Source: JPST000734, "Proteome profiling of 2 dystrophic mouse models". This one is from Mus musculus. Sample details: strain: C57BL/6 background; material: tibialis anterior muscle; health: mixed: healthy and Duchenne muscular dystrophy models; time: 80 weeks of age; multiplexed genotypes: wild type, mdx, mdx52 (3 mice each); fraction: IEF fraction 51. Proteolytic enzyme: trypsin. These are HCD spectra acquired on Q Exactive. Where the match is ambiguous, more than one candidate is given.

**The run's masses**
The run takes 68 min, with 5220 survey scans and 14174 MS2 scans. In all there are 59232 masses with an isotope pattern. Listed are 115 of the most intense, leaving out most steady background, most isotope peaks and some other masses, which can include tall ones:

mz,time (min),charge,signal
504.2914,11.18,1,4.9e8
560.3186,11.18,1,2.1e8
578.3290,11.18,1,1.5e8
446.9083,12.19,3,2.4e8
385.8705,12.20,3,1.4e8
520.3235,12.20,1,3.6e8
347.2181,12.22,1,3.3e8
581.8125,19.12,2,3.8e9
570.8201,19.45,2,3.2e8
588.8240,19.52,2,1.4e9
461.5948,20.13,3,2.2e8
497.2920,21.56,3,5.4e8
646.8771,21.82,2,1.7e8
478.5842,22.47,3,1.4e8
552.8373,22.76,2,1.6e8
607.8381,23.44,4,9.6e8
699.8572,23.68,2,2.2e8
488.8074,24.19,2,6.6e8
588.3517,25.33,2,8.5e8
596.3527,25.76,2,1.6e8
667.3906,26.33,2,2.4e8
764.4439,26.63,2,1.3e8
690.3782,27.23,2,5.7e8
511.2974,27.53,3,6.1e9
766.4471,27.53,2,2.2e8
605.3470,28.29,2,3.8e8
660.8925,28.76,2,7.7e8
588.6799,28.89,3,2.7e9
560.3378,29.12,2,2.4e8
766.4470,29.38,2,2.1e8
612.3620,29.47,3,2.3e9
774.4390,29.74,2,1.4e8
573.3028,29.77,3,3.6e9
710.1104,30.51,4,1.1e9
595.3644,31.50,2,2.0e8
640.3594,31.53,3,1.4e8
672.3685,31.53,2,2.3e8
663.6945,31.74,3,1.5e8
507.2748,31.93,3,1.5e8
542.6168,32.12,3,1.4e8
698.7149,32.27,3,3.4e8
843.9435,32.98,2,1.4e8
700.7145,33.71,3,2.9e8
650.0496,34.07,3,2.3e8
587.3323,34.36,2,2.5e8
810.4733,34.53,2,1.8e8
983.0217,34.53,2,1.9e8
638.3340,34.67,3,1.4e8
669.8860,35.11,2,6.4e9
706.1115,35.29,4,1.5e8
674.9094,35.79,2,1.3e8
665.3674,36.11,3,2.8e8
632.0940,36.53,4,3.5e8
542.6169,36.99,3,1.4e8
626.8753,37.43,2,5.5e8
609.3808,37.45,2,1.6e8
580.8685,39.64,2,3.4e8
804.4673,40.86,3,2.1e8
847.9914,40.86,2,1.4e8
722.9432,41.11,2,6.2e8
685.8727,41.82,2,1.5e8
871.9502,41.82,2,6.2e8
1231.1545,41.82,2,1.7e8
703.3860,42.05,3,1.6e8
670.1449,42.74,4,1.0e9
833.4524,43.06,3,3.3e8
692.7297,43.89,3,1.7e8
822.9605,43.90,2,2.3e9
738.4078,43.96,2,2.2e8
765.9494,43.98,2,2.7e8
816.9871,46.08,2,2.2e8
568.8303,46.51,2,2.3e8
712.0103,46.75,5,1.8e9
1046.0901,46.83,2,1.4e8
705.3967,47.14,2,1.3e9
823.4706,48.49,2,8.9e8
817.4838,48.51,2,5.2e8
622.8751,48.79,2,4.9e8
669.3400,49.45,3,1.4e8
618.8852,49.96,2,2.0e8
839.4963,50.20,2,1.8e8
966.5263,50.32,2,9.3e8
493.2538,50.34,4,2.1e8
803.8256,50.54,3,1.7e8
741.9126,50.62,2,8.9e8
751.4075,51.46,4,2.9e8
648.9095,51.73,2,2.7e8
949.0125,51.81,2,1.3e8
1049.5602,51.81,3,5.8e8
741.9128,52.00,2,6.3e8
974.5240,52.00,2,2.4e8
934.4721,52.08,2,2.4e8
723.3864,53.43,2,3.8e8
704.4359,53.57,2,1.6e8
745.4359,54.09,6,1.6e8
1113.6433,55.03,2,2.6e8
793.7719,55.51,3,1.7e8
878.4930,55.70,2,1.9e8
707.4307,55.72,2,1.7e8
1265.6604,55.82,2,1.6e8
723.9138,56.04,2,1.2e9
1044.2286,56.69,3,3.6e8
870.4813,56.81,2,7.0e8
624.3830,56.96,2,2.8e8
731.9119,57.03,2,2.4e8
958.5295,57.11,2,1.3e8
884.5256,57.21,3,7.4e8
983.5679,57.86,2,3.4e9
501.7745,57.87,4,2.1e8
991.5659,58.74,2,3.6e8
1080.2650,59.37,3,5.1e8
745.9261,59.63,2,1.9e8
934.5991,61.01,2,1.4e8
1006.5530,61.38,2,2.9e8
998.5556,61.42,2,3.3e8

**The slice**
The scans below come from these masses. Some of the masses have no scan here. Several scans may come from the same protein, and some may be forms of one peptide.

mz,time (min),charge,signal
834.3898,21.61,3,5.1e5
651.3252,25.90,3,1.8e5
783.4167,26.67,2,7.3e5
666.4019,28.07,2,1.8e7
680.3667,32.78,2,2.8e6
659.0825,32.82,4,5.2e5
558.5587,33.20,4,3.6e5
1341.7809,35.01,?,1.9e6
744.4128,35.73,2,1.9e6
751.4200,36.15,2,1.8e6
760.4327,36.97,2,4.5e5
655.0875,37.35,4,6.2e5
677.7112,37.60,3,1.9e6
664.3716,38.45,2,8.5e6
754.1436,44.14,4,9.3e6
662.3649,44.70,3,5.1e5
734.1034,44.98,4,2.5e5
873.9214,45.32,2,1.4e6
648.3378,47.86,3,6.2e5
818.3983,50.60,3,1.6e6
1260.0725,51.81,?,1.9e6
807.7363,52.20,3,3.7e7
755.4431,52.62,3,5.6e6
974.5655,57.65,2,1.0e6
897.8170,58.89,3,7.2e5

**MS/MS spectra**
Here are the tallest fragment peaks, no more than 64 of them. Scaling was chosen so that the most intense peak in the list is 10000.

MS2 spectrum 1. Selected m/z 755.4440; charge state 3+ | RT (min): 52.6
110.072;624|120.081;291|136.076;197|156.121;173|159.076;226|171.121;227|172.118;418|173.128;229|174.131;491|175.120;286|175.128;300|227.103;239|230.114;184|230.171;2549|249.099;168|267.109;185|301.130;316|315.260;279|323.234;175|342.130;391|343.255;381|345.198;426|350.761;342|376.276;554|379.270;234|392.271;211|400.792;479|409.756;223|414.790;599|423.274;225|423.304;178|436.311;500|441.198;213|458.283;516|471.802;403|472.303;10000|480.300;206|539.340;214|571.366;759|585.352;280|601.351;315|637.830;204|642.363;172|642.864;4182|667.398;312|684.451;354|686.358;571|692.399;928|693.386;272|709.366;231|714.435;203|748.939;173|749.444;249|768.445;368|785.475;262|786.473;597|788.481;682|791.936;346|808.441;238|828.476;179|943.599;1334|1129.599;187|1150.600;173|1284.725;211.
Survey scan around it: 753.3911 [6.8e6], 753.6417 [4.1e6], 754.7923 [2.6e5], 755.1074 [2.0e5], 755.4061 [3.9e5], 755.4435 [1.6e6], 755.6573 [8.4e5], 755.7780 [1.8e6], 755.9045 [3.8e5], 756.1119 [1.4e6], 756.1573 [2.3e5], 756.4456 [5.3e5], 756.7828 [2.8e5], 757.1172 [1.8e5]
What each peak is: no assignments
What it could be: unidentified

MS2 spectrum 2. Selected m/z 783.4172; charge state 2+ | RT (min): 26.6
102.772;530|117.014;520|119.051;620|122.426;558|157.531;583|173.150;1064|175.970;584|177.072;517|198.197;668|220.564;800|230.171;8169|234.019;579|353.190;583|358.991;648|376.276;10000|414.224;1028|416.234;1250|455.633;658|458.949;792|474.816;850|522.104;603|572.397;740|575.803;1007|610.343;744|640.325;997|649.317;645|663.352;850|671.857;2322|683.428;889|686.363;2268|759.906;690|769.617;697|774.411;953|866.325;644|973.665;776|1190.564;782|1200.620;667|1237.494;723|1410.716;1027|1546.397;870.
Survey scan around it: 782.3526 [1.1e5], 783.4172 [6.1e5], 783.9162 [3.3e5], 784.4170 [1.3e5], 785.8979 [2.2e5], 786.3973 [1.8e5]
What each peak is: no assignments
What it could be: no reliable match

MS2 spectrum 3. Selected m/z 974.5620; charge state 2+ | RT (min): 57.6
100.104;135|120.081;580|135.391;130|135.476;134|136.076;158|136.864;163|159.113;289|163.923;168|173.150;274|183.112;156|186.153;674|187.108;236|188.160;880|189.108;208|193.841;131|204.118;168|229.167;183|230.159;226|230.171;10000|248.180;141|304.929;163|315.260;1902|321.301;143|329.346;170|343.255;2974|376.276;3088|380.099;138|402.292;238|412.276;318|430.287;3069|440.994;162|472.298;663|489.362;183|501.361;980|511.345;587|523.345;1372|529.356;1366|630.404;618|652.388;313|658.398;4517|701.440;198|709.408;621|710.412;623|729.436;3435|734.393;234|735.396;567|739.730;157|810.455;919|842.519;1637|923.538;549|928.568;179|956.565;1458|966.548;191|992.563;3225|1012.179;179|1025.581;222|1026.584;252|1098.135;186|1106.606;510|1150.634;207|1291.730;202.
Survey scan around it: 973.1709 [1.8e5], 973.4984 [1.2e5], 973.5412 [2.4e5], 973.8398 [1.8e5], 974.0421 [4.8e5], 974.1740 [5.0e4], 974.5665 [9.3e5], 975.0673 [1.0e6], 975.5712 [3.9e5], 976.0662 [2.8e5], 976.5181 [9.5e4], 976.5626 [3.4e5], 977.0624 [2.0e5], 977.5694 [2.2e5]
What each peak is: [(376.276, "y1"), (523.345, "y2"), (652.388, "y3"), (709.408, "y4"), (810.455, "y5"), (923.538, "y6"), (992.563, "y7"), (1106.606, "y8"), (343.255, "b1"), (430.287, "b2"), (529.356, "b3"), (658.398, "b4"), (729.436, "b5"), (842.519, "b6"), (956.565, "b7"), (1025.581, "b8"), (412.276, "b2-H2O"), (511.345, "b3-H2O"), (315.260, "a1"), (402.292, "a2"), (501.361, "a3"), (630.404, "a4"), (701.440, "a5"), (928.568, "a7"), (159.113, "int. SV-CO"), (183.112, "int. S[Dehydrated]L"), (187.108, "int. SV"), (120.081, "immonium F"), (230.171, "intact tag"), (1026.584, "b8 M+1")]
What it could be:
- [TMT6plex]-LSVEALNS[Dehydrated]LTGEFK[TMT6plex]: 0.90
From: Creatine kinase M-type (Ckm, P07310)

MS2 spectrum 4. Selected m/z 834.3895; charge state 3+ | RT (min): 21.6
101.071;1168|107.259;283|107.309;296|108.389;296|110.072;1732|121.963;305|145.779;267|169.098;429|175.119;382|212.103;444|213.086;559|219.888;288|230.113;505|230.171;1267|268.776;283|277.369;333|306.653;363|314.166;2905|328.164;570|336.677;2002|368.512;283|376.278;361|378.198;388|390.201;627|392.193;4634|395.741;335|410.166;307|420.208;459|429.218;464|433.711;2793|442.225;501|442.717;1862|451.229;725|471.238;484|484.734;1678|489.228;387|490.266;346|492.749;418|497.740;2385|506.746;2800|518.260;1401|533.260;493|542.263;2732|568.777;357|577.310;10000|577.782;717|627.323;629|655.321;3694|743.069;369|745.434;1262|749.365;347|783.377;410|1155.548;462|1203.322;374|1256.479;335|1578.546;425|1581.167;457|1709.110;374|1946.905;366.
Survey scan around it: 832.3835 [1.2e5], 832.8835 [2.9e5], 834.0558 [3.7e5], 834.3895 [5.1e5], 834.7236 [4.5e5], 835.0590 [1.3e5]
What each peak is: [(175.119, "y1"), (577.310, "y5"), (749.365, "y7"), (390.201, "b1"), (518.260, "b2"), (655.321, "b3"), (328.164, "b3²⁺"), (783.377, "b4"), (392.193, "b4²⁺"), (442.717, "b5²⁺"), (506.746, "b6²⁺"), (542.263, "b7²⁺"), (577.782, "b8²⁺"), (433.711, "b5-H2O²⁺"), (497.740, "b6-H2O²⁺"), (533.260, "b7-H2O²⁺"), (568.777, "b8-H2O²⁺"), (490.266, "a2"), (627.323, "a3"), (169.098, "int. AP"), (212.103, "int. QT-H2O"), (213.086, "int. PD"), (230.113, "int. QT"), (101.071, "immonium Q"), (110.072, "immonium H"), (230.171, "intact tag")]
What it could be:
- [TMT6plex]-C[Carbamidomethyl]QHQTQAAAPDGGEAGDPAFSR as its M+1 isotope: 0.99
From: Fibulin-7 (Fbln7, Q501P1)

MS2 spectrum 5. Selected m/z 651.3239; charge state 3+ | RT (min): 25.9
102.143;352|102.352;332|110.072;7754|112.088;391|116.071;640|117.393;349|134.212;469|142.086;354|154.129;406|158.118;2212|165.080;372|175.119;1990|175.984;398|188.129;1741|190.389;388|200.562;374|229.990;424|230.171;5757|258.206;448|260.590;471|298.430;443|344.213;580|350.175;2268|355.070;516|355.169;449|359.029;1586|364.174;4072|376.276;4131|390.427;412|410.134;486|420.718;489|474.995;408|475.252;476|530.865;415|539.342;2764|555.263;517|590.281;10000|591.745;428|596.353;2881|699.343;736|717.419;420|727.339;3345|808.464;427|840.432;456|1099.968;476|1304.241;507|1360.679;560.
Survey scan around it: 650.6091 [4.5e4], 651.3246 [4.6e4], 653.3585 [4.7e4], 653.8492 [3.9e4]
What each peak is: [(376.276, "y1"), (539.342, "y2"), (344.213, "b1"), (475.252, "b2"), (590.281, "b3"), (727.339, "b4"), (364.174, "b4²⁺"), (840.432, "b5"), (420.718, "b5²⁺"), (355.169, "b4-H2O²⁺"), (699.343, "a4"), (110.072, "immonium H"), (230.171, "intact tag")]
What it could be:
- [TMT6plex]-NMN[Deamidated]HIQSDNEYK[TMT6plex]: 0.99
From: Nebulin (Neb, A0A571BF58)

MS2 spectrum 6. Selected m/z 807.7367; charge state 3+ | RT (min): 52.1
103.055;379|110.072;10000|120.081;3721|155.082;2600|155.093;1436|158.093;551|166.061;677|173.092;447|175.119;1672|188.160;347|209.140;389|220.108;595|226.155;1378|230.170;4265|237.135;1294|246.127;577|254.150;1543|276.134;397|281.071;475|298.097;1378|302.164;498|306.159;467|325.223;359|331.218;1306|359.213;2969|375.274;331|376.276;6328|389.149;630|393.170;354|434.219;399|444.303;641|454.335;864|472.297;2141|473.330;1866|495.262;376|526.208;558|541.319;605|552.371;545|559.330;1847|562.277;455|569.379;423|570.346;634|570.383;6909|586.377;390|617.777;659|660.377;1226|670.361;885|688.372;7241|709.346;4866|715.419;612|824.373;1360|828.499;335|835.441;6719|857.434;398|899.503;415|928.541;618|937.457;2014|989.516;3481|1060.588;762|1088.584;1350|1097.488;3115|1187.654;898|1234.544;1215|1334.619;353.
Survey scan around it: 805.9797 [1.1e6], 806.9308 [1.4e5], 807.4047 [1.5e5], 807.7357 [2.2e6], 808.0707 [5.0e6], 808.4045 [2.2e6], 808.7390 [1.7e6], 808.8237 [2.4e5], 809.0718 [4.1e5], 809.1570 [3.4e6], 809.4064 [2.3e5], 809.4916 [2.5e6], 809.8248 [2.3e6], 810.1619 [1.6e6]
What each peak is: [(175.119, "y1"), (306.159, "y2"), (434.219, "y3"), (562.277, "y4"), (709.346, "y5"), (824.373, "y6"), (937.457, "y7"), (1097.488, "y8"), (1234.544, "y9"), (617.777, "y9²⁺"), (359.213, "b1"), (472.297, "b2"), (559.330, "b3"), (688.372, "b4"), (835.441, "b5"), (989.516, "b7"), (1088.584, "b8"), (1187.654, "b9"), (158.093, "y1-NH3"), (541.319, "b3-H2O"), (670.361, "b4-H2O"), (331.218, "a1"), (444.303, "a2"), (660.377, "a4"), (1060.588, "a8"), (155.082, "int. PG"), (209.140, "int. VH-CO"), (237.135, "int. VH"), (254.150, "int. PGV"), (276.134, "int. FQ"), (298.097, "int. HC[Carbamidomethyl]"), (389.149, "int. C[Carbamidomethyl]LD"), (526.208, "int. HC[Carbamidomethyl]LD"), (110.072, "immonium H"), (120.081, "immonium F"), (230.170, "intact tag")]
What it could be:
- [TMT6plex]-EISEFPGVVHC[Carbamidomethyl]LDFQQMR: 0.99
From: Nebulin (Neb, A0A571BF58)

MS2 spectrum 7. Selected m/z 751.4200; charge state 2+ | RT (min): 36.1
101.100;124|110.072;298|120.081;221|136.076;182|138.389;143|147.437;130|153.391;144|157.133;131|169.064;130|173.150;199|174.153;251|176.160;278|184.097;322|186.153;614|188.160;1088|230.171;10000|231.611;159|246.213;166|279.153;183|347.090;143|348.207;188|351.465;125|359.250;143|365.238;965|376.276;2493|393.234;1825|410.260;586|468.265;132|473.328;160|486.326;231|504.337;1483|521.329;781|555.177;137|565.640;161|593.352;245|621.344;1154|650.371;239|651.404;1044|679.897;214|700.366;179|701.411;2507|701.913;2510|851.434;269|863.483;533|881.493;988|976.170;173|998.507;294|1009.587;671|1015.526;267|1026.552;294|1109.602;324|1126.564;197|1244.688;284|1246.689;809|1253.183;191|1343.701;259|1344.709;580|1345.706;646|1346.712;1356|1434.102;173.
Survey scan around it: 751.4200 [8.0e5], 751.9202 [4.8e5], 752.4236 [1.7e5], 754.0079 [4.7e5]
What each peak is: [(376.276, "y1"), (504.337, "y2"), (651.404, "y3"), (881.493, "y5"), (1109.602, "y6"), (393.234, "b1"), (621.344, "b2"), (851.434, "b4"), (998.507, "b5"), (1126.564, "b6"), (359.250, "y1-NH3"), (486.326, "y2-H2O"), (863.483, "y5-H2O"), (365.238, "a1"), (593.352, "a2"), (120.081, "immonium F"), (136.076, "immonium Y"), (230.171, "intact tag")]
What it could be:
- [TMT6plex]-YK[Succinyl]ETFQK[TMT6plex]: 0.90
From: Nebulin (Neb, A0A571BF58)

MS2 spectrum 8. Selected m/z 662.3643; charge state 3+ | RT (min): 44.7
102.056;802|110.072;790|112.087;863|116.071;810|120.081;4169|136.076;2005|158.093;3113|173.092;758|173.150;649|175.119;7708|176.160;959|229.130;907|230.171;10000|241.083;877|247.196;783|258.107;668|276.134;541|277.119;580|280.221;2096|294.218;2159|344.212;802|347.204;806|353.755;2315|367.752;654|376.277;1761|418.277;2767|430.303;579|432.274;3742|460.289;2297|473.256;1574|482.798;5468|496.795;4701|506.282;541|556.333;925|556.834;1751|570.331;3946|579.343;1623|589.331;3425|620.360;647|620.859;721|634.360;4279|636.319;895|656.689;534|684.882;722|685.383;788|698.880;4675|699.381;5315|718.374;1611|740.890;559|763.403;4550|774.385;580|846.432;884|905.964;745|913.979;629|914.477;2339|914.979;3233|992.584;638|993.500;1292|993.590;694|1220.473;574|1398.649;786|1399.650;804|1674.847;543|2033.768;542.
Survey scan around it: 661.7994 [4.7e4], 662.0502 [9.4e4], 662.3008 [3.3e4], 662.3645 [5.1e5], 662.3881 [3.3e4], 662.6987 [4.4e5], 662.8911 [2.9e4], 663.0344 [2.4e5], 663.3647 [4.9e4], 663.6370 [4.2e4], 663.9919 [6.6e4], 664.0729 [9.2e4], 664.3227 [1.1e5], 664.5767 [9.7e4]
What each peak is: [(175.119, "y1"), (347.204, "y3"), (460.289, "y4"), (589.331, "y5"), (718.374, "y6"), (846.432, "y7"), (993.500, "y8"), (1398.649, "y11"), (294.218, "b1²⁺"), (367.752, "b2²⁺"), (432.274, "b3²⁺"), (992.584, "b4"), (496.795, "b4²⁺"), (570.331, "b5²⁺"), (634.360, "b6²⁺"), (698.880, "b7²⁺"), (763.403, "b8²⁺"), (158.093, "y1-NH3"), (229.130, "y2-NH3"), (656.689, "parent-NH3³⁺"), (173.092, "int. TA"), (258.107, "int. QE"), (276.134, "int. FQ"), (277.119, "int. FE"), (102.056, "immonium E"), (112.087, "immonium R-NH3"), (120.081, "immonium F"), (230.171, "intact tag"), (699.381, "b7²⁺ M+1"), (993.590, "b4 M+1"), (1399.650, "y11 M+1")]
What it could be:
- [TMT6plex]-K[TMT6plex]FEEFQEELTAR: 0.99
From: Spectrin alpha chain, erythrocytic 1 (Spta1, P08032)

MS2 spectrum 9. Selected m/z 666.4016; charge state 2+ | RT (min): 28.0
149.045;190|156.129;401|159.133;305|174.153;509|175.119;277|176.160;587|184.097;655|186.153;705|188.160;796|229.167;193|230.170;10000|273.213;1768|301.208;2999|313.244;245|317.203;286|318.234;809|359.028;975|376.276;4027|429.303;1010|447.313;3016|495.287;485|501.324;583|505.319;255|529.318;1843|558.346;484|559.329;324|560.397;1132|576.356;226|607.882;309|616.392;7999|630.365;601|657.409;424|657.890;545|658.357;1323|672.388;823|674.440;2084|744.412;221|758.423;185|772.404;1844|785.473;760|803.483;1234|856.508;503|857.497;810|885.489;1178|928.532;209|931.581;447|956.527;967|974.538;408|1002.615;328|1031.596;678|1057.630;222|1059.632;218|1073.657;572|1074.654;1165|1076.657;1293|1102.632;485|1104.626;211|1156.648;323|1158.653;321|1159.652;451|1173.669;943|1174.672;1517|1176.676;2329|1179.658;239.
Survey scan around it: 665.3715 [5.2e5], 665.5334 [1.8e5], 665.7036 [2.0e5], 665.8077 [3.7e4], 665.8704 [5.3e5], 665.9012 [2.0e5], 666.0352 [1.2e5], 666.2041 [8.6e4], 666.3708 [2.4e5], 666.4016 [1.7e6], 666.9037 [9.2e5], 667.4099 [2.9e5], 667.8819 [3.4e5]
What each peak is: [(376.276, "y1"), (447.313, "y2"), (560.397, "y3"), (674.440, "y4"), (803.483, "y5"), (1031.596, "y6"), (301.208, "b1"), (529.318, "b2"), (658.357, "b3"), (772.404, "b4"), (885.489, "b5"), (956.527, "b6"), (429.303, "y2-H2O"), (657.409, "y4-NH3"), (785.473, "y5-H2O"), (273.213, "a1"), (501.324, "a2"), (630.365, "a3"), (744.412, "a4"), (857.497, "a5"), (928.532, "a6"), (657.890, "parent-NH3²⁺"), (230.170, "intact tag")]
What it could be:
- [TMT6plex]-AK[Succinyl]ENLAK[TMT6plex]: 0.90
From: Myosin-1 (Myh1, Q5SX40)

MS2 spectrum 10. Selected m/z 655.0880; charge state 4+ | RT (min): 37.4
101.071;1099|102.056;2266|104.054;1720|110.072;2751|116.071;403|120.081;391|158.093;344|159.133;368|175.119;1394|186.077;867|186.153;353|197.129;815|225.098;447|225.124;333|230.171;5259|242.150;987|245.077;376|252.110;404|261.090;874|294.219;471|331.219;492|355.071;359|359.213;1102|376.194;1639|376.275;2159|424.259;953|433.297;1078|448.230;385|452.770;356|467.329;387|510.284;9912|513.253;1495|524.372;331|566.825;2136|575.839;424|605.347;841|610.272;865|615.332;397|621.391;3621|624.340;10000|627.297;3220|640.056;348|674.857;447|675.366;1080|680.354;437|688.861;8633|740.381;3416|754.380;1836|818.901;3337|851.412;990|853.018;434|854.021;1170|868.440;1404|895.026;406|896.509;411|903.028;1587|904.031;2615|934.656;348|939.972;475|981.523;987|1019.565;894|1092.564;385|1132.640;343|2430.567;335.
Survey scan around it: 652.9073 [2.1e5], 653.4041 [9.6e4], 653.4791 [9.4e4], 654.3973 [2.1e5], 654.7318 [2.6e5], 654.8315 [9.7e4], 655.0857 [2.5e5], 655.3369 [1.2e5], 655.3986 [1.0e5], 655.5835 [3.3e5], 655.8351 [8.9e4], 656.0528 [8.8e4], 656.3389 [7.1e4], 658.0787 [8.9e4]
What each peak is: [(175.119, "y1"), (376.194, "y3"), (513.253, "y4"), (627.297, "y5"), (740.381, "y6"), (868.440, "y7"), (981.523, "y8"), (294.219, "b1²⁺"), (424.259, "b3²⁺"), (452.770, "b4²⁺"), (1019.565, "b5"), (510.284, "b5²⁺"), (1132.640, "b6"), (566.825, "b6²⁺"), (624.340, "b7²⁺"), (688.861, "b8²⁺"), (754.380, "b9²⁺"), (818.901, "b10²⁺"), (158.093, "y1-NH3"), (610.272, "y5-NH3"), (851.412, "y7-NH3"), (1092.564, "y9-H2O"), (615.332, "b7-H2O²⁺"), (680.354, "b8-NH3²⁺"), (225.098, "int. HS"), (242.150, "int. IQ"), (245.077, "int. N[Deamidated]E"), (252.110, "int. NH"), (261.090, "int. ME"), (101.071, "immonium Q"), (102.056, "immonium E"), (104.054, "immonium M"), (110.072, "immonium H"), (230.171, "intact tag")]
What it could be:
- [TMT6plex]-K[TMT6plex]MEGDLN[Deamidated]EMEIQLNHSNR: 0.99
From: Myosin-1 (Myh1, Q5SX40) (or a close relative)

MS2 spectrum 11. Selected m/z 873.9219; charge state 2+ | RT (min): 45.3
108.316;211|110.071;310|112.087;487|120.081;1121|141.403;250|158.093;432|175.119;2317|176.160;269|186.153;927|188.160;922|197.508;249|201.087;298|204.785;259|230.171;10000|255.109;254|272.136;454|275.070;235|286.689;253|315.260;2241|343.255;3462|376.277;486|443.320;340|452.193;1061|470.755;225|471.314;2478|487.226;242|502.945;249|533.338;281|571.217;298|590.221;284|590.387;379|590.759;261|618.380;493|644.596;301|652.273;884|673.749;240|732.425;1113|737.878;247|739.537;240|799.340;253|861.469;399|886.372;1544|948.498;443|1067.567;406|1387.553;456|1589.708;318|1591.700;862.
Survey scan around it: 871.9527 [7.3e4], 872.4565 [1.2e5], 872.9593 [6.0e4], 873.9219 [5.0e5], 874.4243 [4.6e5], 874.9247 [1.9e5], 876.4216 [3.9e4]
What each peak is: [(175.119, "y1"), (452.193, "y3"), (652.273, "y5"), (799.340, "y6"), (886.372, "y7"), (343.255, "b1"), (471.314, "b2"), (618.380, "b3"), (732.425, "b4"), (861.469, "b5"), (948.498, "b6"), (158.093, "y1-NH3"), (272.136, "y2-NH3"), (1387.553, "y11-NH3"), (315.260, "a1"), (443.320, "a2"), (590.387, "a3"), (201.087, "int. AE"), (112.087, "immonium R-NH3"), (120.081, "immonium F"), (230.171, "intact tag")]
What it could be:
- [TMT6plex]-IQFNESFAEM[Dioxidation]NR: 0.90
From: Cytochrome c oxidase subunit 4 isoform 1, mitochondrial (Cox4i1, P19783)

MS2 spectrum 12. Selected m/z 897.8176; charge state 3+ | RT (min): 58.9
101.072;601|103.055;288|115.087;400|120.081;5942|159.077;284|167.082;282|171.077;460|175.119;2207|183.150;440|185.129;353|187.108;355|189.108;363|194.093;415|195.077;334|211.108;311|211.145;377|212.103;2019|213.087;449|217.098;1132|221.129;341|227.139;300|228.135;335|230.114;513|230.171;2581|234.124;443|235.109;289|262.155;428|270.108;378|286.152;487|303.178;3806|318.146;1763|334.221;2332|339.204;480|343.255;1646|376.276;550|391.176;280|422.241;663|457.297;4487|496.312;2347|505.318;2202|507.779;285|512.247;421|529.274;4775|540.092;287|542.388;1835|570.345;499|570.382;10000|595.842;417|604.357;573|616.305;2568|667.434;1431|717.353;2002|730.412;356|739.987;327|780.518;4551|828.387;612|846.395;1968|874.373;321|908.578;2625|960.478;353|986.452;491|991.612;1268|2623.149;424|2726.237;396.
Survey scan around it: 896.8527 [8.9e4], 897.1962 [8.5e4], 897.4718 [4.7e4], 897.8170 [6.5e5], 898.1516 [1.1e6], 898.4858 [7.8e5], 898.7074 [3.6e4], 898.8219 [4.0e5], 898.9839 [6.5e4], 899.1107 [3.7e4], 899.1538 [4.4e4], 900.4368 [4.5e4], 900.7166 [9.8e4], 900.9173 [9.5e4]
What each peak is: [(175.119, "y1"), (303.178, "y2"), (529.274, "y4"), (616.305, "y5"), (717.353, "y6"), (846.395, "y7"), (343.255, "b1"), (457.297, "b2"), (570.382, "b3"), (667.434, "b4"), (780.518, "b5"), (908.578, "b6"), (286.152, "y2-NH3"), (512.247, "y4-NH3"), (828.387, "y7-H2O"), (991.612, "b7-H2O"), (542.388, "a3"), (159.077, "int. SA"), (183.150, "int. LP-CO"), (185.129, "int. AL"), (211.145, "int. LP"), (212.103, "int. QT-H2O"), (217.098, "int. FS-H2O"), (228.135, "int. NL"), (230.114, "int. QT"), (235.109, "int. FS"), (339.204, "int. PIQ"), (101.072, "immonium Q"), (120.081, "immonium F"), (230.171, "intact tag")]
What it could be:
- [TMT6plex]-INLPIQTFSALN[Deamidated]FRETSPEQR: 0.80
- [TMT6plex]-INLPIQTFSALNFRETSPEQR as its M+1 isotope: 0.10
The 1 Da shift has two readings: isotope or deamidation.
From: Desmin (Des, P31001)

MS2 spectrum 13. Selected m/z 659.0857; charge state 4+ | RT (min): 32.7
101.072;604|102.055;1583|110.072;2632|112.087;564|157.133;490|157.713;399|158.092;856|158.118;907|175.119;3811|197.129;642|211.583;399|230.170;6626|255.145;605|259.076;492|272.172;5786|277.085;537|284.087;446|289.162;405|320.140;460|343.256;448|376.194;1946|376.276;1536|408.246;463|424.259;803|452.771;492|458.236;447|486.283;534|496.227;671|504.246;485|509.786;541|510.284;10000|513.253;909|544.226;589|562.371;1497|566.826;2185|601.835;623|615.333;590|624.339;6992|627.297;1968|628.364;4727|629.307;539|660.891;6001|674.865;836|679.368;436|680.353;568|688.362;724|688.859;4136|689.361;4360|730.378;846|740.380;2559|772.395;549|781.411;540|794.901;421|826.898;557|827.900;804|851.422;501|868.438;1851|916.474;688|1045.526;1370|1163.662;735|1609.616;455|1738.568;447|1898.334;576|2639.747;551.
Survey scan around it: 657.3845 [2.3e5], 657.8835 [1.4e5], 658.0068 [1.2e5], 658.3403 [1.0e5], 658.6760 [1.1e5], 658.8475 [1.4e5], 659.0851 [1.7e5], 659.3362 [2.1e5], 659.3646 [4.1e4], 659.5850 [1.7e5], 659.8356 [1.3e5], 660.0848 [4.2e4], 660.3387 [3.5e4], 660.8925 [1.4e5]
Relative to scan 10, the neutral mass is about 15.99 Da heavier. Shared peaks include scan 10's b7²⁺, b8²⁺, y1, y3, y4, y5, y6 and y7. Moved by the same mass, divided by the ion's charge: scan 10's b10²⁺ to 826.898.
What each peak is: [(175.119, "y1"), (289.162, "y2"), (376.194, "y3"), (513.253, "y4"), (627.297, "y5"), (740.380, "y6"), (868.438, "y7"), (629.307, "y10²⁺"), (424.259, "b3²⁺"), (452.771, "b4²⁺"), (510.284, "b5²⁺"), (566.826, "b6²⁺"), (624.339, "b7²⁺"), (688.859, "b8²⁺"), (826.898, "b10²⁺"), (158.092, "y1-NH3"), (496.227, "y4-NH3"), (615.333, "b7-H2O²⁺"), (680.353, "b8-NH3²⁺"), (259.076, "int. EM[Oxidation]-H2O"), (277.085, "int. EM[Oxidation]"), (101.072, "immonium Q"), (102.055, "immonium E"), (110.072, "immonium H"), (112.087, "immonium R-NH3"), (230.170, "intact tag"), (689.361, "b8²⁺ M+1")]
What it could be:
- [TMT6plex]-K[TMT6plex]MEGDLN[Deamidated]EM[Oxidation]EIQLNHSNR: 0.99
From: Myosin-1 (Myh1, Q5SX40) (or a close relative)

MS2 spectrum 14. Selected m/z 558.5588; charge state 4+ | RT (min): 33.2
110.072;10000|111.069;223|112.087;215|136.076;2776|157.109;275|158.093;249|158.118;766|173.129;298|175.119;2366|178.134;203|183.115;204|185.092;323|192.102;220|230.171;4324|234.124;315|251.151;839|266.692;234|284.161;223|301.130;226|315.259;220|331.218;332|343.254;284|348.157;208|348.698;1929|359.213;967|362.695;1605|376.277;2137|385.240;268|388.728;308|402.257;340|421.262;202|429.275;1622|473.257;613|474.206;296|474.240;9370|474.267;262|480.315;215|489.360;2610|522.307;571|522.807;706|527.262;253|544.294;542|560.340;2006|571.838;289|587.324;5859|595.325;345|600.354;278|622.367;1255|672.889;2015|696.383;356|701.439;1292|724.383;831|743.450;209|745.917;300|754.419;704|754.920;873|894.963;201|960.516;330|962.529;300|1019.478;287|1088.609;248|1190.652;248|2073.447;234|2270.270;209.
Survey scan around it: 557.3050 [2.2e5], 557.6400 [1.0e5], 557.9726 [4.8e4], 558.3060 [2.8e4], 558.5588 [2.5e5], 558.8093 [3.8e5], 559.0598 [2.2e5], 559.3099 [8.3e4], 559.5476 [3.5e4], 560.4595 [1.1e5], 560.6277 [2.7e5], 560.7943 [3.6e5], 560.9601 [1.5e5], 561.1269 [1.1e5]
What each peak is: [(376.277, "y1"), (489.360, "y2"), (701.439, "y4"), (429.275, "y5²⁺"), (522.307, "y7²⁺"), (571.838, "y8²⁺"), (622.367, "y9²⁺"), (672.889, "y10²⁺"), (754.419, "y11²⁺"), (359.213, "b1"), (474.240, "b2"), (587.324, "b3"), (724.383, "b4"), (362.695, "b4²⁺"), (331.218, "a1"), (696.383, "a4"), (251.151, "int. LH"), (301.130, "int. HY"), (110.072, "immonium H"), (112.087, "immonium R-NH3"), (136.076, "immonium Y"), (230.171, "intact tag"), (522.807, "y7²⁺ M+1"), (754.920, "y11²⁺ M+1")]
What it could be:
- [TMT6plex]-EN[Deamidated]LHYTTVADRPDIK[TMT6plex]: 0.98
From: Nebulin (Neb, A0A571BF58)

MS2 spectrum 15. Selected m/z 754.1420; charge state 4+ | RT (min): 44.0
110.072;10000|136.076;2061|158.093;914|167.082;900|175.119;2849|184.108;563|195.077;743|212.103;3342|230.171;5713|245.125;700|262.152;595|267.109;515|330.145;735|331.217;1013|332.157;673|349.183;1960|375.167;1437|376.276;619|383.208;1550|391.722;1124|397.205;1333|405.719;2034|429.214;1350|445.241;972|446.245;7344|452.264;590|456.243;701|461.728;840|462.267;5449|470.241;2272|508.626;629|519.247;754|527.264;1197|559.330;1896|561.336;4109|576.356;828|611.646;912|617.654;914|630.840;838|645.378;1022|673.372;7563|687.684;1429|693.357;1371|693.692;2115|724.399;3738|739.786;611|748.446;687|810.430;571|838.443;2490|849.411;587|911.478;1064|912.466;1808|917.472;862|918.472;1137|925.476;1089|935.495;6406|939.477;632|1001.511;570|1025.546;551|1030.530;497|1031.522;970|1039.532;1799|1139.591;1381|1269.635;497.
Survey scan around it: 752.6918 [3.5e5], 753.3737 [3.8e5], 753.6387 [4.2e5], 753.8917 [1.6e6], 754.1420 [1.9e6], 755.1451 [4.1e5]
What each peak is: no assignments
What it could be: unassigned

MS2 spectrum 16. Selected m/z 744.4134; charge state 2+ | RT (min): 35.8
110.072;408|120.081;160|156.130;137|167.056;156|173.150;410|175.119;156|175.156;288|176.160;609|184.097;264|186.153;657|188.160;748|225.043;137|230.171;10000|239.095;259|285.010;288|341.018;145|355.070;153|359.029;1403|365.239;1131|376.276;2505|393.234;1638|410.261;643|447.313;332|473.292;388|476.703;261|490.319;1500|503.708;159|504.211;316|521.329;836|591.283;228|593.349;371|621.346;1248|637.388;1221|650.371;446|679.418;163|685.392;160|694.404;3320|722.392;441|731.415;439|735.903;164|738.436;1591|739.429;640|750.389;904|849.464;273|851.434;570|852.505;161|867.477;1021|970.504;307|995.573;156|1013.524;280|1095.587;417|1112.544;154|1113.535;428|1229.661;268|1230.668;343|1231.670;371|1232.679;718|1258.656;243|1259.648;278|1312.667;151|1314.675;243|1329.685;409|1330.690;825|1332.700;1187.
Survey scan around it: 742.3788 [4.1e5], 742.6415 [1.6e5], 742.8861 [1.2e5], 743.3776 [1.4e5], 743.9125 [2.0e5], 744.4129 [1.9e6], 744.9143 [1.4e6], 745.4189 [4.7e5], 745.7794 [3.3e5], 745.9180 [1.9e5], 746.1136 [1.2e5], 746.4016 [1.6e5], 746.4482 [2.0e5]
What each peak is: [(376.276, "y1"), (490.319, "y2"), (637.388, "y3"), (738.436, "y4"), (867.477, "y5"), (1095.587, "y6"), (393.234, "b1"), (621.346, "b2"), (750.389, "b3"), (851.434, "b4"), (1112.544, "b6"), (473.292, "y2-NH3"), (849.464, "y5-H2O"), (365.239, "a1"), (593.349, "a2"), (722.392, "a3"), (735.903, "parent-NH3²⁺"), (120.081, "immonium F"), (230.171, "intact tag")]
What it could be:
- [TMT6plex]-YK[Succinyl]ETFNK[TMT6plex]: 0.90
From: Nebulin (Neb, A0A571BF58)

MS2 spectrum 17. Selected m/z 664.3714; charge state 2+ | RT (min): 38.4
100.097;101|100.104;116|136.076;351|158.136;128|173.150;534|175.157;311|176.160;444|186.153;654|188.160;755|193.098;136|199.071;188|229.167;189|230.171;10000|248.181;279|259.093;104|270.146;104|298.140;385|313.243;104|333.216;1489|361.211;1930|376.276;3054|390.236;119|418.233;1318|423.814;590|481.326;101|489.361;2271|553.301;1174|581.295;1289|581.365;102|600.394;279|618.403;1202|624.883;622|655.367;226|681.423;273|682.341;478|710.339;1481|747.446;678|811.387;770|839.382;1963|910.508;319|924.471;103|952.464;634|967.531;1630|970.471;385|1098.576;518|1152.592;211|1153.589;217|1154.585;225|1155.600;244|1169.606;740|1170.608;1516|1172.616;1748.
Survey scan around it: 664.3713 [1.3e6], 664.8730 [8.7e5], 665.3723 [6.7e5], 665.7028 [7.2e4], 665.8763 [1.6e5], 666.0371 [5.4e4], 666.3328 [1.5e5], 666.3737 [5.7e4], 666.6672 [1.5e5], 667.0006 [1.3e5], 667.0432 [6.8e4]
What each peak is: [(376.276, "y1"), (489.361, "y2"), (618.403, "y3"), (747.446, "y4"), (910.508, "y5"), (967.531, "y6"), (361.211, "b1"), (418.233, "b2"), (581.295, "b3"), (710.339, "b4"), (839.382, "b5"), (952.464, "b6"), (600.394, "y3-H2O"), (333.216, "a1"), (390.236, "a2"), (553.301, "a3"), (682.341, "a4"), (811.387, "a5"), (924.471, "a6"), (655.367, "parent-H2O²⁺"), (259.093, "int. EE"), (136.076, "immonium Y"), (230.171, "intact tag")]
What it could be:
- [TMT6plex]-MGYEELK[TMT6plex]: 0.99
From: Nebulin (Neb, A0A571BF58)

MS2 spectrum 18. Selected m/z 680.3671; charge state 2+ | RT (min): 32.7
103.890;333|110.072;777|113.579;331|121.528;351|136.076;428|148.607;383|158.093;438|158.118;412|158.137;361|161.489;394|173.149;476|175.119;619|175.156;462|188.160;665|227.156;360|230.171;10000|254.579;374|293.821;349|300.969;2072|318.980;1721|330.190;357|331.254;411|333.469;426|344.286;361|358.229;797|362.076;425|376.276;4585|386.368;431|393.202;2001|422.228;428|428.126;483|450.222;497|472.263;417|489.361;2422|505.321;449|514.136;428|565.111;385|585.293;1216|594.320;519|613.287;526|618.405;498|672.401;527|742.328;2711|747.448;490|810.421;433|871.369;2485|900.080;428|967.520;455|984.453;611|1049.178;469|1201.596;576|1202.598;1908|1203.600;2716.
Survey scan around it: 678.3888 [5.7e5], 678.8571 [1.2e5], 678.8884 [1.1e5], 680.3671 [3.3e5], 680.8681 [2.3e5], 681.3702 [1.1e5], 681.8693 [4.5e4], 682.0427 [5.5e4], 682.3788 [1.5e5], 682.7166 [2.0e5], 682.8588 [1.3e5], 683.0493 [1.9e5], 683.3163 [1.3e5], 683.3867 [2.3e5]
Against scan 17, the neutral mass is about 31.99 Da heavier. Recurring here: scan 17's y1, y2, y3, y4 and y6. Moved by the same mass: scan 17's b1 to 393.202, b2 to 450.222, b3 to 613.287, b4 to 742.328, b5 to 871.369.
What each peak is: [(376.276, "y1"), (489.361, "y2"), (618.405, "y3"), (747.448, "y4"), (967.520, "y6"), (393.202, "b1"), (450.222, "b2"), (613.287, "b3"), (742.328, "b4"), (871.369, "b5"), (984.453, "b6"), (422.228, "a2"), (585.293, "a3"), (136.076, "immonium Y"), (230.171, "intact tag")]
What it could be:
- [TMT6plex]-M[Dioxidation]GYEELK[TMT6plex]: 0.90
From: Nebulin (Neb, A0A571BF58)

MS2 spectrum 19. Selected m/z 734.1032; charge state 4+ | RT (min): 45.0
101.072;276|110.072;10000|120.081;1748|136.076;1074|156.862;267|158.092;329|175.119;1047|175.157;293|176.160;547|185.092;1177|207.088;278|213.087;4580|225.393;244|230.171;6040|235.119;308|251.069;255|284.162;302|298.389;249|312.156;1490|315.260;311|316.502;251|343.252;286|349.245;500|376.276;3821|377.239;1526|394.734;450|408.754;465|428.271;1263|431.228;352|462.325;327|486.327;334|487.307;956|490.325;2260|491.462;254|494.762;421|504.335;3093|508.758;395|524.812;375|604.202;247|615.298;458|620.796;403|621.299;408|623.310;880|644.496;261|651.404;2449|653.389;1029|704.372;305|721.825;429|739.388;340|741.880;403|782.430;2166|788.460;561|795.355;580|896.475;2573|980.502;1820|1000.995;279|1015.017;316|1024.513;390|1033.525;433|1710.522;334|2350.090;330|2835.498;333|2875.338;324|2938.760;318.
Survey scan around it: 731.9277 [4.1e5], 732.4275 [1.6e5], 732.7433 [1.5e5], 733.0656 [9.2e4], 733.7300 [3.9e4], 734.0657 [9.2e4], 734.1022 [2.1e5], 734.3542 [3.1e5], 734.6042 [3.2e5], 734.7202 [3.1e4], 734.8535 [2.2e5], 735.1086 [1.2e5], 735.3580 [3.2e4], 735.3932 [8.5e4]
What each peak is: [(376.276, "y1"), (504.335, "y2"), (651.404, "y3"), (788.460, "y4"), (394.734, "y4²⁺"), (620.796, "y8²⁺"), (721.825, "y10²⁺"), (795.355, "y11²⁺"), (377.239, "b1"), (490.325, "b2"), (653.389, "b3"), (782.430, "b4"), (896.475, "b5"), (1033.525, "b6"), (623.310, "b8²⁺"), (486.327, "y2-H2O"), (487.307, "y2-NH3"), (508.758, "b6-NH3²⁺"), (349.245, "a1"), (462.325, "a2"), (185.092, "int. PD-CO"), (213.087, "int. PD"), (235.119, "int. HP"), (251.069, "int. SM[Dioxidation]"), (312.156, "int. PDV"), (101.072, "immonium Q"), (110.072, "immonium H"), (120.081, "immonium F"), (136.076, "immonium Y"), (230.171, "intact tag"), (621.299, "y8²⁺ M+1")]
What it could be:
- [TMT6plex]-FIYENHPDVFSDSSM[Dioxidation]DHFQK[TMT6plex]: 0.85
- anything else: 0.15
From: Myozenin-1 (Myoz1, Q9JK37)

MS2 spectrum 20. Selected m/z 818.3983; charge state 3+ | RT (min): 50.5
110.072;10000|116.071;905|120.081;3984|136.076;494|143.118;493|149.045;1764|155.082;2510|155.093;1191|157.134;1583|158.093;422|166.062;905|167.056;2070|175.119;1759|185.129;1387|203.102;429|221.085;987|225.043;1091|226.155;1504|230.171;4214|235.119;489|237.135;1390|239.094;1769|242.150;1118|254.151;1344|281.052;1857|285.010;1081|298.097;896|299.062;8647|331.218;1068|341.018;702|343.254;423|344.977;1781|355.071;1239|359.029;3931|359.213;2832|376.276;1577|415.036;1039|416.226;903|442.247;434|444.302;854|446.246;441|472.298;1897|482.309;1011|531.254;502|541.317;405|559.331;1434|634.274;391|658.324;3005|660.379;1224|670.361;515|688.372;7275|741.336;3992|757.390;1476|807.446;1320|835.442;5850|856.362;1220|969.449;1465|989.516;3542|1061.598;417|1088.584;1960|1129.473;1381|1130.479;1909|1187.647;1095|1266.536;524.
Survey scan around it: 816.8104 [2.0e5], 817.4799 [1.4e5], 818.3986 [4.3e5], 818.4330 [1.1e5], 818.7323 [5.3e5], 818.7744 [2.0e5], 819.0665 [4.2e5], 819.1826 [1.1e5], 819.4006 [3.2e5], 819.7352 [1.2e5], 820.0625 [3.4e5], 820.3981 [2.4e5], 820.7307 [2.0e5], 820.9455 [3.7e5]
Against scan 6, the neutral mass is about 31.98 Da heavier. Shared peaks include scan 6's b2, b3, b4, b5, b7, b8, b9 and y1. Moved by the same mass: that scan's y5 to 741.336, y6 to 856.362, y7 to 969.449, y8 to 1129.473, y9 to 1266.536.
What each peak is: [(175.119, "y1"), (741.336, "y5"), (856.362, "y6"), (969.449, "y7"), (1129.473, "y8"), (1266.536, "y9"), (359.213, "b1"), (472.298, "b2"), (559.331, "b3"), (688.372, "b4"), (835.442, "b5"), (989.516, "b7"), (1088.584, "b8"), (1187.647, "b9"), (158.093, "y1-NH3"), (541.317, "b3-H2O"), (670.361, "b4-H2O"), (331.218, "a1"), (444.302, "a2"), (660.379, "a4"), (807.446, "a5"), (155.082, "int. PG"), (237.135, "int. VH"), (254.151, "int. PGV"), (298.097, "int. HC[Carbamidomethyl]"), (110.072, "immonium H"), (120.081, "immonium F"), (230.171, "intact tag"), (1130.479, "y8 M+1")]
What it could be:
- [TMT6plex]-EISEFPGVVHC[Carbamidomethyl]LDFQQM[Dioxidation]R: 0.85
- anything else: 0.15
From: Nebulin (Neb, A0A571BF58)

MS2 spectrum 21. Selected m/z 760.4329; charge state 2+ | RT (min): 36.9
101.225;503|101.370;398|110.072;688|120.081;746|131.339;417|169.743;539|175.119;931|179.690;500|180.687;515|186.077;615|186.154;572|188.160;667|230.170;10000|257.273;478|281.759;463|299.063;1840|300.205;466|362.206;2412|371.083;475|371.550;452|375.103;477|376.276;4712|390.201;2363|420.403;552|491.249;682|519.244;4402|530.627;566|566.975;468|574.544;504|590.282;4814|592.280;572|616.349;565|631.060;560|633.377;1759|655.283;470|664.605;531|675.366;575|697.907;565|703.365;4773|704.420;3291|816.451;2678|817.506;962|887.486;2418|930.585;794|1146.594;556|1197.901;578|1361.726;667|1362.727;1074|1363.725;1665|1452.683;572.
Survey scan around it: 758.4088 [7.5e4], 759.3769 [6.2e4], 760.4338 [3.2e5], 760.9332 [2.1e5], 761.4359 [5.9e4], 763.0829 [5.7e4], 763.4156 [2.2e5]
What each peak is: [(376.276, "y1"), (633.377, "y3"), (704.420, "y4"), (817.506, "y5"), (930.585, "y6"), (390.201, "b1"), (519.244, "b2"), (590.282, "b3"), (703.365, "b4"), (816.451, "b5"), (887.486, "b6"), (616.349, "y3-NH3"), (362.206, "a1"), (491.249, "a2"), (675.366, "a4"), (230.170, "intact tag")]
What it could be:
- [TMT6plex]-C[Carbamidomethyl]EALLAQEK[TMT6plex]: 0.99
From: Pericentrin (Pcnt, P48725)

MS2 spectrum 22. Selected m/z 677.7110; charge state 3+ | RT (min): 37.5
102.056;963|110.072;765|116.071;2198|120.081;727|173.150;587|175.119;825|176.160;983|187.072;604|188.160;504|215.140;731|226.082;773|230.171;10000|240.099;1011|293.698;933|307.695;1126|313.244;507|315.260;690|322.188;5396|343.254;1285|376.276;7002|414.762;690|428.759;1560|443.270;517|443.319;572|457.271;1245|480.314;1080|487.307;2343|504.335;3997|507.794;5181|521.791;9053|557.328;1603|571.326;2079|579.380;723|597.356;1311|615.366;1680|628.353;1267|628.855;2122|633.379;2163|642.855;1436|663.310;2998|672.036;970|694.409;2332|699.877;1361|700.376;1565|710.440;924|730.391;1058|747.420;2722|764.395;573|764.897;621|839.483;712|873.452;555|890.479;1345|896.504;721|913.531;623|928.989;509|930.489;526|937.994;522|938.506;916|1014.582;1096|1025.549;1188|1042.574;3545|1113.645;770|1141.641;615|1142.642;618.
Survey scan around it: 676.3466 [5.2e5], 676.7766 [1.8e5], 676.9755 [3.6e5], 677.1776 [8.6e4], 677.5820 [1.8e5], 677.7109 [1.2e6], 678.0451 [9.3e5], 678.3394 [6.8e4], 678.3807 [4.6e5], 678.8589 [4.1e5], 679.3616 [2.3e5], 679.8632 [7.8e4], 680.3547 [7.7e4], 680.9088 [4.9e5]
What each peak is: [(376.276, "y1"), (504.335, "y2"), (633.379, "y3"), (747.420, "y4"), (890.479, "y5"), (307.695, "b3²⁺"), (428.759, "b5²⁺"), (913.531, "b6"), (457.271, "b6²⁺"), (1042.574, "b7"), (521.791, "b7²⁺"), (1141.641, "b8"), (571.326, "b8²⁺"), (642.855, "b9²⁺"), (699.877, "b10²⁺"), (764.395, "b11²⁺"), (487.307, "y2-NH3"), (615.366, "y3-H2O"), (730.391, "y4-NH3"), (873.452, "y5-NH3"), (597.356, "b3-NH3"), (710.440, "b4-NH3"), (839.483, "b5-NH3"), (896.504, "b6-NH3"), (1025.549, "b7-NH3"), (1014.582, "a7"), (1113.645, "a8"), (672.036, "parent-NH3³⁺"), (187.072, "int. EG"), (102.056, "immonium E"), (230.171, "intact tag"), (700.376, "b10²⁺ M+1"), (764.897, "b11²⁺ M+1"), (1142.642, "b8 M+1")]
What it could be:
- [TMT6plex]-VRELEGEVE[Methyl]NEQK[TMT6plex]: 0.90
From: Myosin-1 (Myh1, Q5SX40) (or a close relative)

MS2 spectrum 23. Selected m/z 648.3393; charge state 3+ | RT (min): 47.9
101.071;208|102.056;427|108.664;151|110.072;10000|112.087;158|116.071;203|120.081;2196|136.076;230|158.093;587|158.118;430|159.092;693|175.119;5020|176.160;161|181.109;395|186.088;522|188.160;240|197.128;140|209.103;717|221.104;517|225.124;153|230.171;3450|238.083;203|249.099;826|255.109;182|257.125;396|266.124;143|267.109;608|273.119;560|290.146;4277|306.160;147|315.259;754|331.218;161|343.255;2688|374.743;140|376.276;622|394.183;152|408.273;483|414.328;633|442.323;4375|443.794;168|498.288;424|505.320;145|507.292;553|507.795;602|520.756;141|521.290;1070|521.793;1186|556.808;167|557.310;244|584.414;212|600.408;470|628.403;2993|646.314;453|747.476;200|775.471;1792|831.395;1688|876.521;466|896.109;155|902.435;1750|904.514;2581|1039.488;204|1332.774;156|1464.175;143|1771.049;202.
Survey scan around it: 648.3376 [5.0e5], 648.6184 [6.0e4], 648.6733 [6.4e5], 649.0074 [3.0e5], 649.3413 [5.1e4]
What each peak is: [(175.119, "y1"), (290.146, "y2"), (646.314, "y5"), (831.395, "y7"), (902.435, "y8"), (1039.488, "y9"), (343.255, "b1"), (442.323, "b2"), (628.403, "b3"), (775.471, "b4"), (904.514, "b5"), (521.290, "b6²⁺"), (556.808, "b7²⁺"), (158.093, "y1-NH3"), (273.119, "y2-NH3"), (315.259, "a1"), (414.328, "a2"), (600.408, "a3"), (747.476, "a4"), (876.521, "a5"), (181.109, "int. HA-CO"), (186.088, "int. GQ"), (209.103, "int. HA"), (249.099, "int. EH-H2O"), (257.125, "int. AGQ"), (266.124, "int. HAG"), (267.109, "int. EH"), (394.183, "int. HAGQ"), (101.071, "immonium Q"), (102.056, "immonium E"), (110.072, "immonium H"), (112.087, "immonium R-NH3"), (120.081, "immonium F"), (159.092, "immonium W"), (230.171, "intact tag"), (521.793, "b6²⁺ M+1")]
What it could be:
- [TMT6plex]-LVWFEHAGQIQN[Deamidated]DR: 0.99
From: Nebulin (Neb, A0A571BF58)

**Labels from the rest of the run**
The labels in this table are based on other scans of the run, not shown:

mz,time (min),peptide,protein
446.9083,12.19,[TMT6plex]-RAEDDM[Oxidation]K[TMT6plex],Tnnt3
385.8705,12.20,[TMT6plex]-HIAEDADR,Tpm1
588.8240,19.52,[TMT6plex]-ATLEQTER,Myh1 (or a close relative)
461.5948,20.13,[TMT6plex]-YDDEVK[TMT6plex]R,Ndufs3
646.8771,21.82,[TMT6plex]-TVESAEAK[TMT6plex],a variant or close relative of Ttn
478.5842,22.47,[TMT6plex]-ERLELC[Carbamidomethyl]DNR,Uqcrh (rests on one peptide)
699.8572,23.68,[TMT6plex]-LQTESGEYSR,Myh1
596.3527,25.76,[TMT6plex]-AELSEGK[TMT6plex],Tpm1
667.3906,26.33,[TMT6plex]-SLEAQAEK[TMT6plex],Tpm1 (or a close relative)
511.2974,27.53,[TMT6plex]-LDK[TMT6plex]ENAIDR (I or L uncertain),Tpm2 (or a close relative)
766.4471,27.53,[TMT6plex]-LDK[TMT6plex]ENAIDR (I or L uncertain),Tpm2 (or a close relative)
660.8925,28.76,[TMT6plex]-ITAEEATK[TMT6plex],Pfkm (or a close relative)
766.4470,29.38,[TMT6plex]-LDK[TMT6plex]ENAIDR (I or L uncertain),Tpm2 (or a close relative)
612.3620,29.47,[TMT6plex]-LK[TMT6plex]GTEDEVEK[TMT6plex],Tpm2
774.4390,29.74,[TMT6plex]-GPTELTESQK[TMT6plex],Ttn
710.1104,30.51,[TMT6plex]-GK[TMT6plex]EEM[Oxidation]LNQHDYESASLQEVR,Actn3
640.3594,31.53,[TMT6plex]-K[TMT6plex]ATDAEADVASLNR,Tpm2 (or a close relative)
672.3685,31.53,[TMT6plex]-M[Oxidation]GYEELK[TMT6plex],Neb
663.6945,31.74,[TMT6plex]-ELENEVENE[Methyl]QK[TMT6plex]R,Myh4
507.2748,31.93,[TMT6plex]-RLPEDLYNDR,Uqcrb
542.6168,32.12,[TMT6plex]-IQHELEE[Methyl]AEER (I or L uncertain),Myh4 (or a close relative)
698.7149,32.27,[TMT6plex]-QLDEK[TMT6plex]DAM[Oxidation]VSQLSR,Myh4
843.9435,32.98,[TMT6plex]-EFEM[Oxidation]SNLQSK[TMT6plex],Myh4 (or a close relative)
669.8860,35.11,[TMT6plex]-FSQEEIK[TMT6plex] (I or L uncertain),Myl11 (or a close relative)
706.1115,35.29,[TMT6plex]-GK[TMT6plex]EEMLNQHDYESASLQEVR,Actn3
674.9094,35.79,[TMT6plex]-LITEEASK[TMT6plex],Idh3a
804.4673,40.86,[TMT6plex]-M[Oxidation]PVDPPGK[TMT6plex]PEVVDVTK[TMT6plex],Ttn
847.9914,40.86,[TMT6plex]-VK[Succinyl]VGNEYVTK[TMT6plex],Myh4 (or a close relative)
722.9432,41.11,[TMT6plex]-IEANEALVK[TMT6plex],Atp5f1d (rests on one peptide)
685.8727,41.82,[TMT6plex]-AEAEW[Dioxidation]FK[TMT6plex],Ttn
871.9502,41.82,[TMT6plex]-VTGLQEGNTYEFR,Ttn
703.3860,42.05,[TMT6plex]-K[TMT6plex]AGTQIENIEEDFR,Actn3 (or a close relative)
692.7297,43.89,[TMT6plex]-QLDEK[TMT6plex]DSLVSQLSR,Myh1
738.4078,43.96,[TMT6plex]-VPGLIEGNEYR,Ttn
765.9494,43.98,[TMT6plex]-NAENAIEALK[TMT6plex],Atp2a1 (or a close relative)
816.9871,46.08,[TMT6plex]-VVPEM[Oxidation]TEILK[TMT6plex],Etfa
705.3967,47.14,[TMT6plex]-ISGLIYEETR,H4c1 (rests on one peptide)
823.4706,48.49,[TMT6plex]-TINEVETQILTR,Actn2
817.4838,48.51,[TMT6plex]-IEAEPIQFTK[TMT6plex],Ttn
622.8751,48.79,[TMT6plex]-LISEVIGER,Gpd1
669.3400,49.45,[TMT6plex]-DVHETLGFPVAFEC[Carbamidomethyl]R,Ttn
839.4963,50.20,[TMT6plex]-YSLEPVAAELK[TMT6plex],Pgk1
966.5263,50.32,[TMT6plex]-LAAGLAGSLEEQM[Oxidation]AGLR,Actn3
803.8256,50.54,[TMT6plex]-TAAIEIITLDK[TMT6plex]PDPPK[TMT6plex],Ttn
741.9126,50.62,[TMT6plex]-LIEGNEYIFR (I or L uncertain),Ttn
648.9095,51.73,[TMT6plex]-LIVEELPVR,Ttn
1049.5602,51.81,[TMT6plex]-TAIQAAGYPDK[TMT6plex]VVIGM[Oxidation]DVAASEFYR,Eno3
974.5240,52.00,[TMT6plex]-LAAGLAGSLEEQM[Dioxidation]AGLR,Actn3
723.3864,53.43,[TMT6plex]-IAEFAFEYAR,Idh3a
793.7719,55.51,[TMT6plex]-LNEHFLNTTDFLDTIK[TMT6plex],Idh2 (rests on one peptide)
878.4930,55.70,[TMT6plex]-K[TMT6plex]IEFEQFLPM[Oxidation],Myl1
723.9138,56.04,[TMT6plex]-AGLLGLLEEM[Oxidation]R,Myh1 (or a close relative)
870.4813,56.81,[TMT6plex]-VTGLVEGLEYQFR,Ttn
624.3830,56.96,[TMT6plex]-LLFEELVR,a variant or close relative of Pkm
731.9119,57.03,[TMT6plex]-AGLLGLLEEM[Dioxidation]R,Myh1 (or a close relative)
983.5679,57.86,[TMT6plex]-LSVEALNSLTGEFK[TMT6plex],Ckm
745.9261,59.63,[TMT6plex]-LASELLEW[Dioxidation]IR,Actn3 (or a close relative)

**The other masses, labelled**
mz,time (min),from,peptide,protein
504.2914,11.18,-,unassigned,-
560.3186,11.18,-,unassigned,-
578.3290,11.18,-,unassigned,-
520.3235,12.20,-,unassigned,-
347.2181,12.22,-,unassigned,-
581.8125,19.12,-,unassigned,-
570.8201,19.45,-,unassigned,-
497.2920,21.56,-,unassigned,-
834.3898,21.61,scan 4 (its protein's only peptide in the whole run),[TMT6plex]-C[Carbamidomethyl]QHQTQAAAPDGGEAGDPAFSR as its M+1 isotope,Fbln7 (rests on one peptide)
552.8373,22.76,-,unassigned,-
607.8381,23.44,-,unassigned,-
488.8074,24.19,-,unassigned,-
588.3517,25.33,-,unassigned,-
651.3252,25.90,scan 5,[TMT6plex]-NMN[Deamidated]HIQSDNEYK[TMT6plex],Neb
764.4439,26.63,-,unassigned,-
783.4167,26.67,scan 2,unassigned,-
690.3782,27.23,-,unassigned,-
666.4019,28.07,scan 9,[TMT6plex]-AK[Succinyl]ENLAK[TMT6plex],Myh1
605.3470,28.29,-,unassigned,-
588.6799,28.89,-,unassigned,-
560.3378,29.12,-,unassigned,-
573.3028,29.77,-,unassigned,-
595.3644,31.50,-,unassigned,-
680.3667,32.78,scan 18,[TMT6plex]-M[Dioxidation]GYEELK[TMT6plex],Neb
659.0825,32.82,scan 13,[TMT6plex]-K[TMT6plex]MEGDLN[Deamidated]EM[Oxidation]EIQLNHSNR,Myh1 (or a close relative)
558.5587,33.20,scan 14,[TMT6plex]-EN[Deamidated]LHYTTVADRPDIK[TMT6plex],Neb
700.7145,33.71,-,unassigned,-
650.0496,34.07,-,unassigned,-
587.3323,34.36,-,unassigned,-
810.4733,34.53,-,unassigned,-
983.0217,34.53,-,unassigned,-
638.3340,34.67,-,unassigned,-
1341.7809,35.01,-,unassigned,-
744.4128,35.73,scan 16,[TMT6plex]-YK[Succinyl]ETFNK[TMT6plex],Neb
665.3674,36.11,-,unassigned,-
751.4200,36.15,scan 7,[TMT6plex]-YK[Succinyl]ETFQK[TMT6plex],Neb
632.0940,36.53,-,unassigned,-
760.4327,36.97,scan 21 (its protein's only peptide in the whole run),[TMT6plex]-C[Carbamidomethyl]EALLAQEK[TMT6plex],Pcnt (rests on one peptide)
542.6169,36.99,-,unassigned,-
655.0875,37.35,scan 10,[TMT6plex]-K[TMT6plex]MEGDLN[Deamidated]EMEIQLNHSNR,Myh1 (or a close relative)
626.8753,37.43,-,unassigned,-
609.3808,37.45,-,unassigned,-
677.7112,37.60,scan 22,[TMT6plex]-VRELEGEVE[Methyl]NEQK[TMT6plex],Myh1 (or a close relative)
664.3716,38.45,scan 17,[TMT6plex]-MGYEELK[TMT6plex],Neb
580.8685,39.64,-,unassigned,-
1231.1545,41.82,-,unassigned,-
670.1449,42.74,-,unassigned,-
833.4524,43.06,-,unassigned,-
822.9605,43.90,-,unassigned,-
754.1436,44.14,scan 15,unassigned,-
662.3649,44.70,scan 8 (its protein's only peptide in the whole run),[TMT6plex]-K[TMT6plex]FEEFQEELTAR,Spta1 (rests on one peptide)
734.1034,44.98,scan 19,[TMT6plex]-FIYENHPDVFSDSSM[Dioxidation]DHFQK[TMT6plex],Myoz1
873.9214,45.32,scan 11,[TMT6plex]-IQFNESFAEM[Dioxidation]NR,Cox4i1
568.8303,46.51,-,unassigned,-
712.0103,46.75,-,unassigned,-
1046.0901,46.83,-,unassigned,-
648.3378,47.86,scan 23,[TMT6plex]-LVWFEHAGQIQN[Deamidated]DR,Neb
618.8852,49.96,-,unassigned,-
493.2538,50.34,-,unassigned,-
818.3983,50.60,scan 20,[TMT6plex]-EISEFPGVVHC[Carbamidomethyl]LDFQQM[Dioxidation]R,Neb
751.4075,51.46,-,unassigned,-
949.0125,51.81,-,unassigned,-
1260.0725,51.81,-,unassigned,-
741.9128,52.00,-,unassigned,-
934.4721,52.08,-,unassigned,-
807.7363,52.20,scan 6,[TMT6plex]-EISEFPGVVHC[Carbamidomethyl]LDFQQMR,Neb
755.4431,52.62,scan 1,unassigned,-
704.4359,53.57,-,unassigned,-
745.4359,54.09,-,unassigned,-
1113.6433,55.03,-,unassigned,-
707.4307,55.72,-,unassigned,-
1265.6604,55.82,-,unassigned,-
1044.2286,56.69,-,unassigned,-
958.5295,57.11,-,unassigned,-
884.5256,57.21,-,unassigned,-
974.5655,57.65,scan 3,[TMT6plex]-LSVEALNS[Dehydrated]LTGEFK[TMT6plex],Ckm
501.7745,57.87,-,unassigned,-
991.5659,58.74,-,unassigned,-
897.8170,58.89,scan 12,[TMT6plex]-INLPIQTFSALN[Deamidated]FRETSPEQR (uncertain),Des
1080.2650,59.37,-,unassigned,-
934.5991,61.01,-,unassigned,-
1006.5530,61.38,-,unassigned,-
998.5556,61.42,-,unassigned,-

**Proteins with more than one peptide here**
- Scans 5, 6, 7, 14, 16, 17, 18, 20 and 23: 7 peptides of Nebulin (Neb, A0A571BF58). These scans cover residues 2153-2164, 2512-2518, 4997-5010, 5148-5154, 5235-5252, 5990-5996 and 6491-6505 of its 7523 residues.
- Scans 9, 10, 13 and 22: 3 peptides of Myosin-1 (Myh1, Q5SX40). These scans cover residues 866-872, 1624-1641 and 1826-1838 of its 1942 residues. 2 of the peptides could also come from a close relative.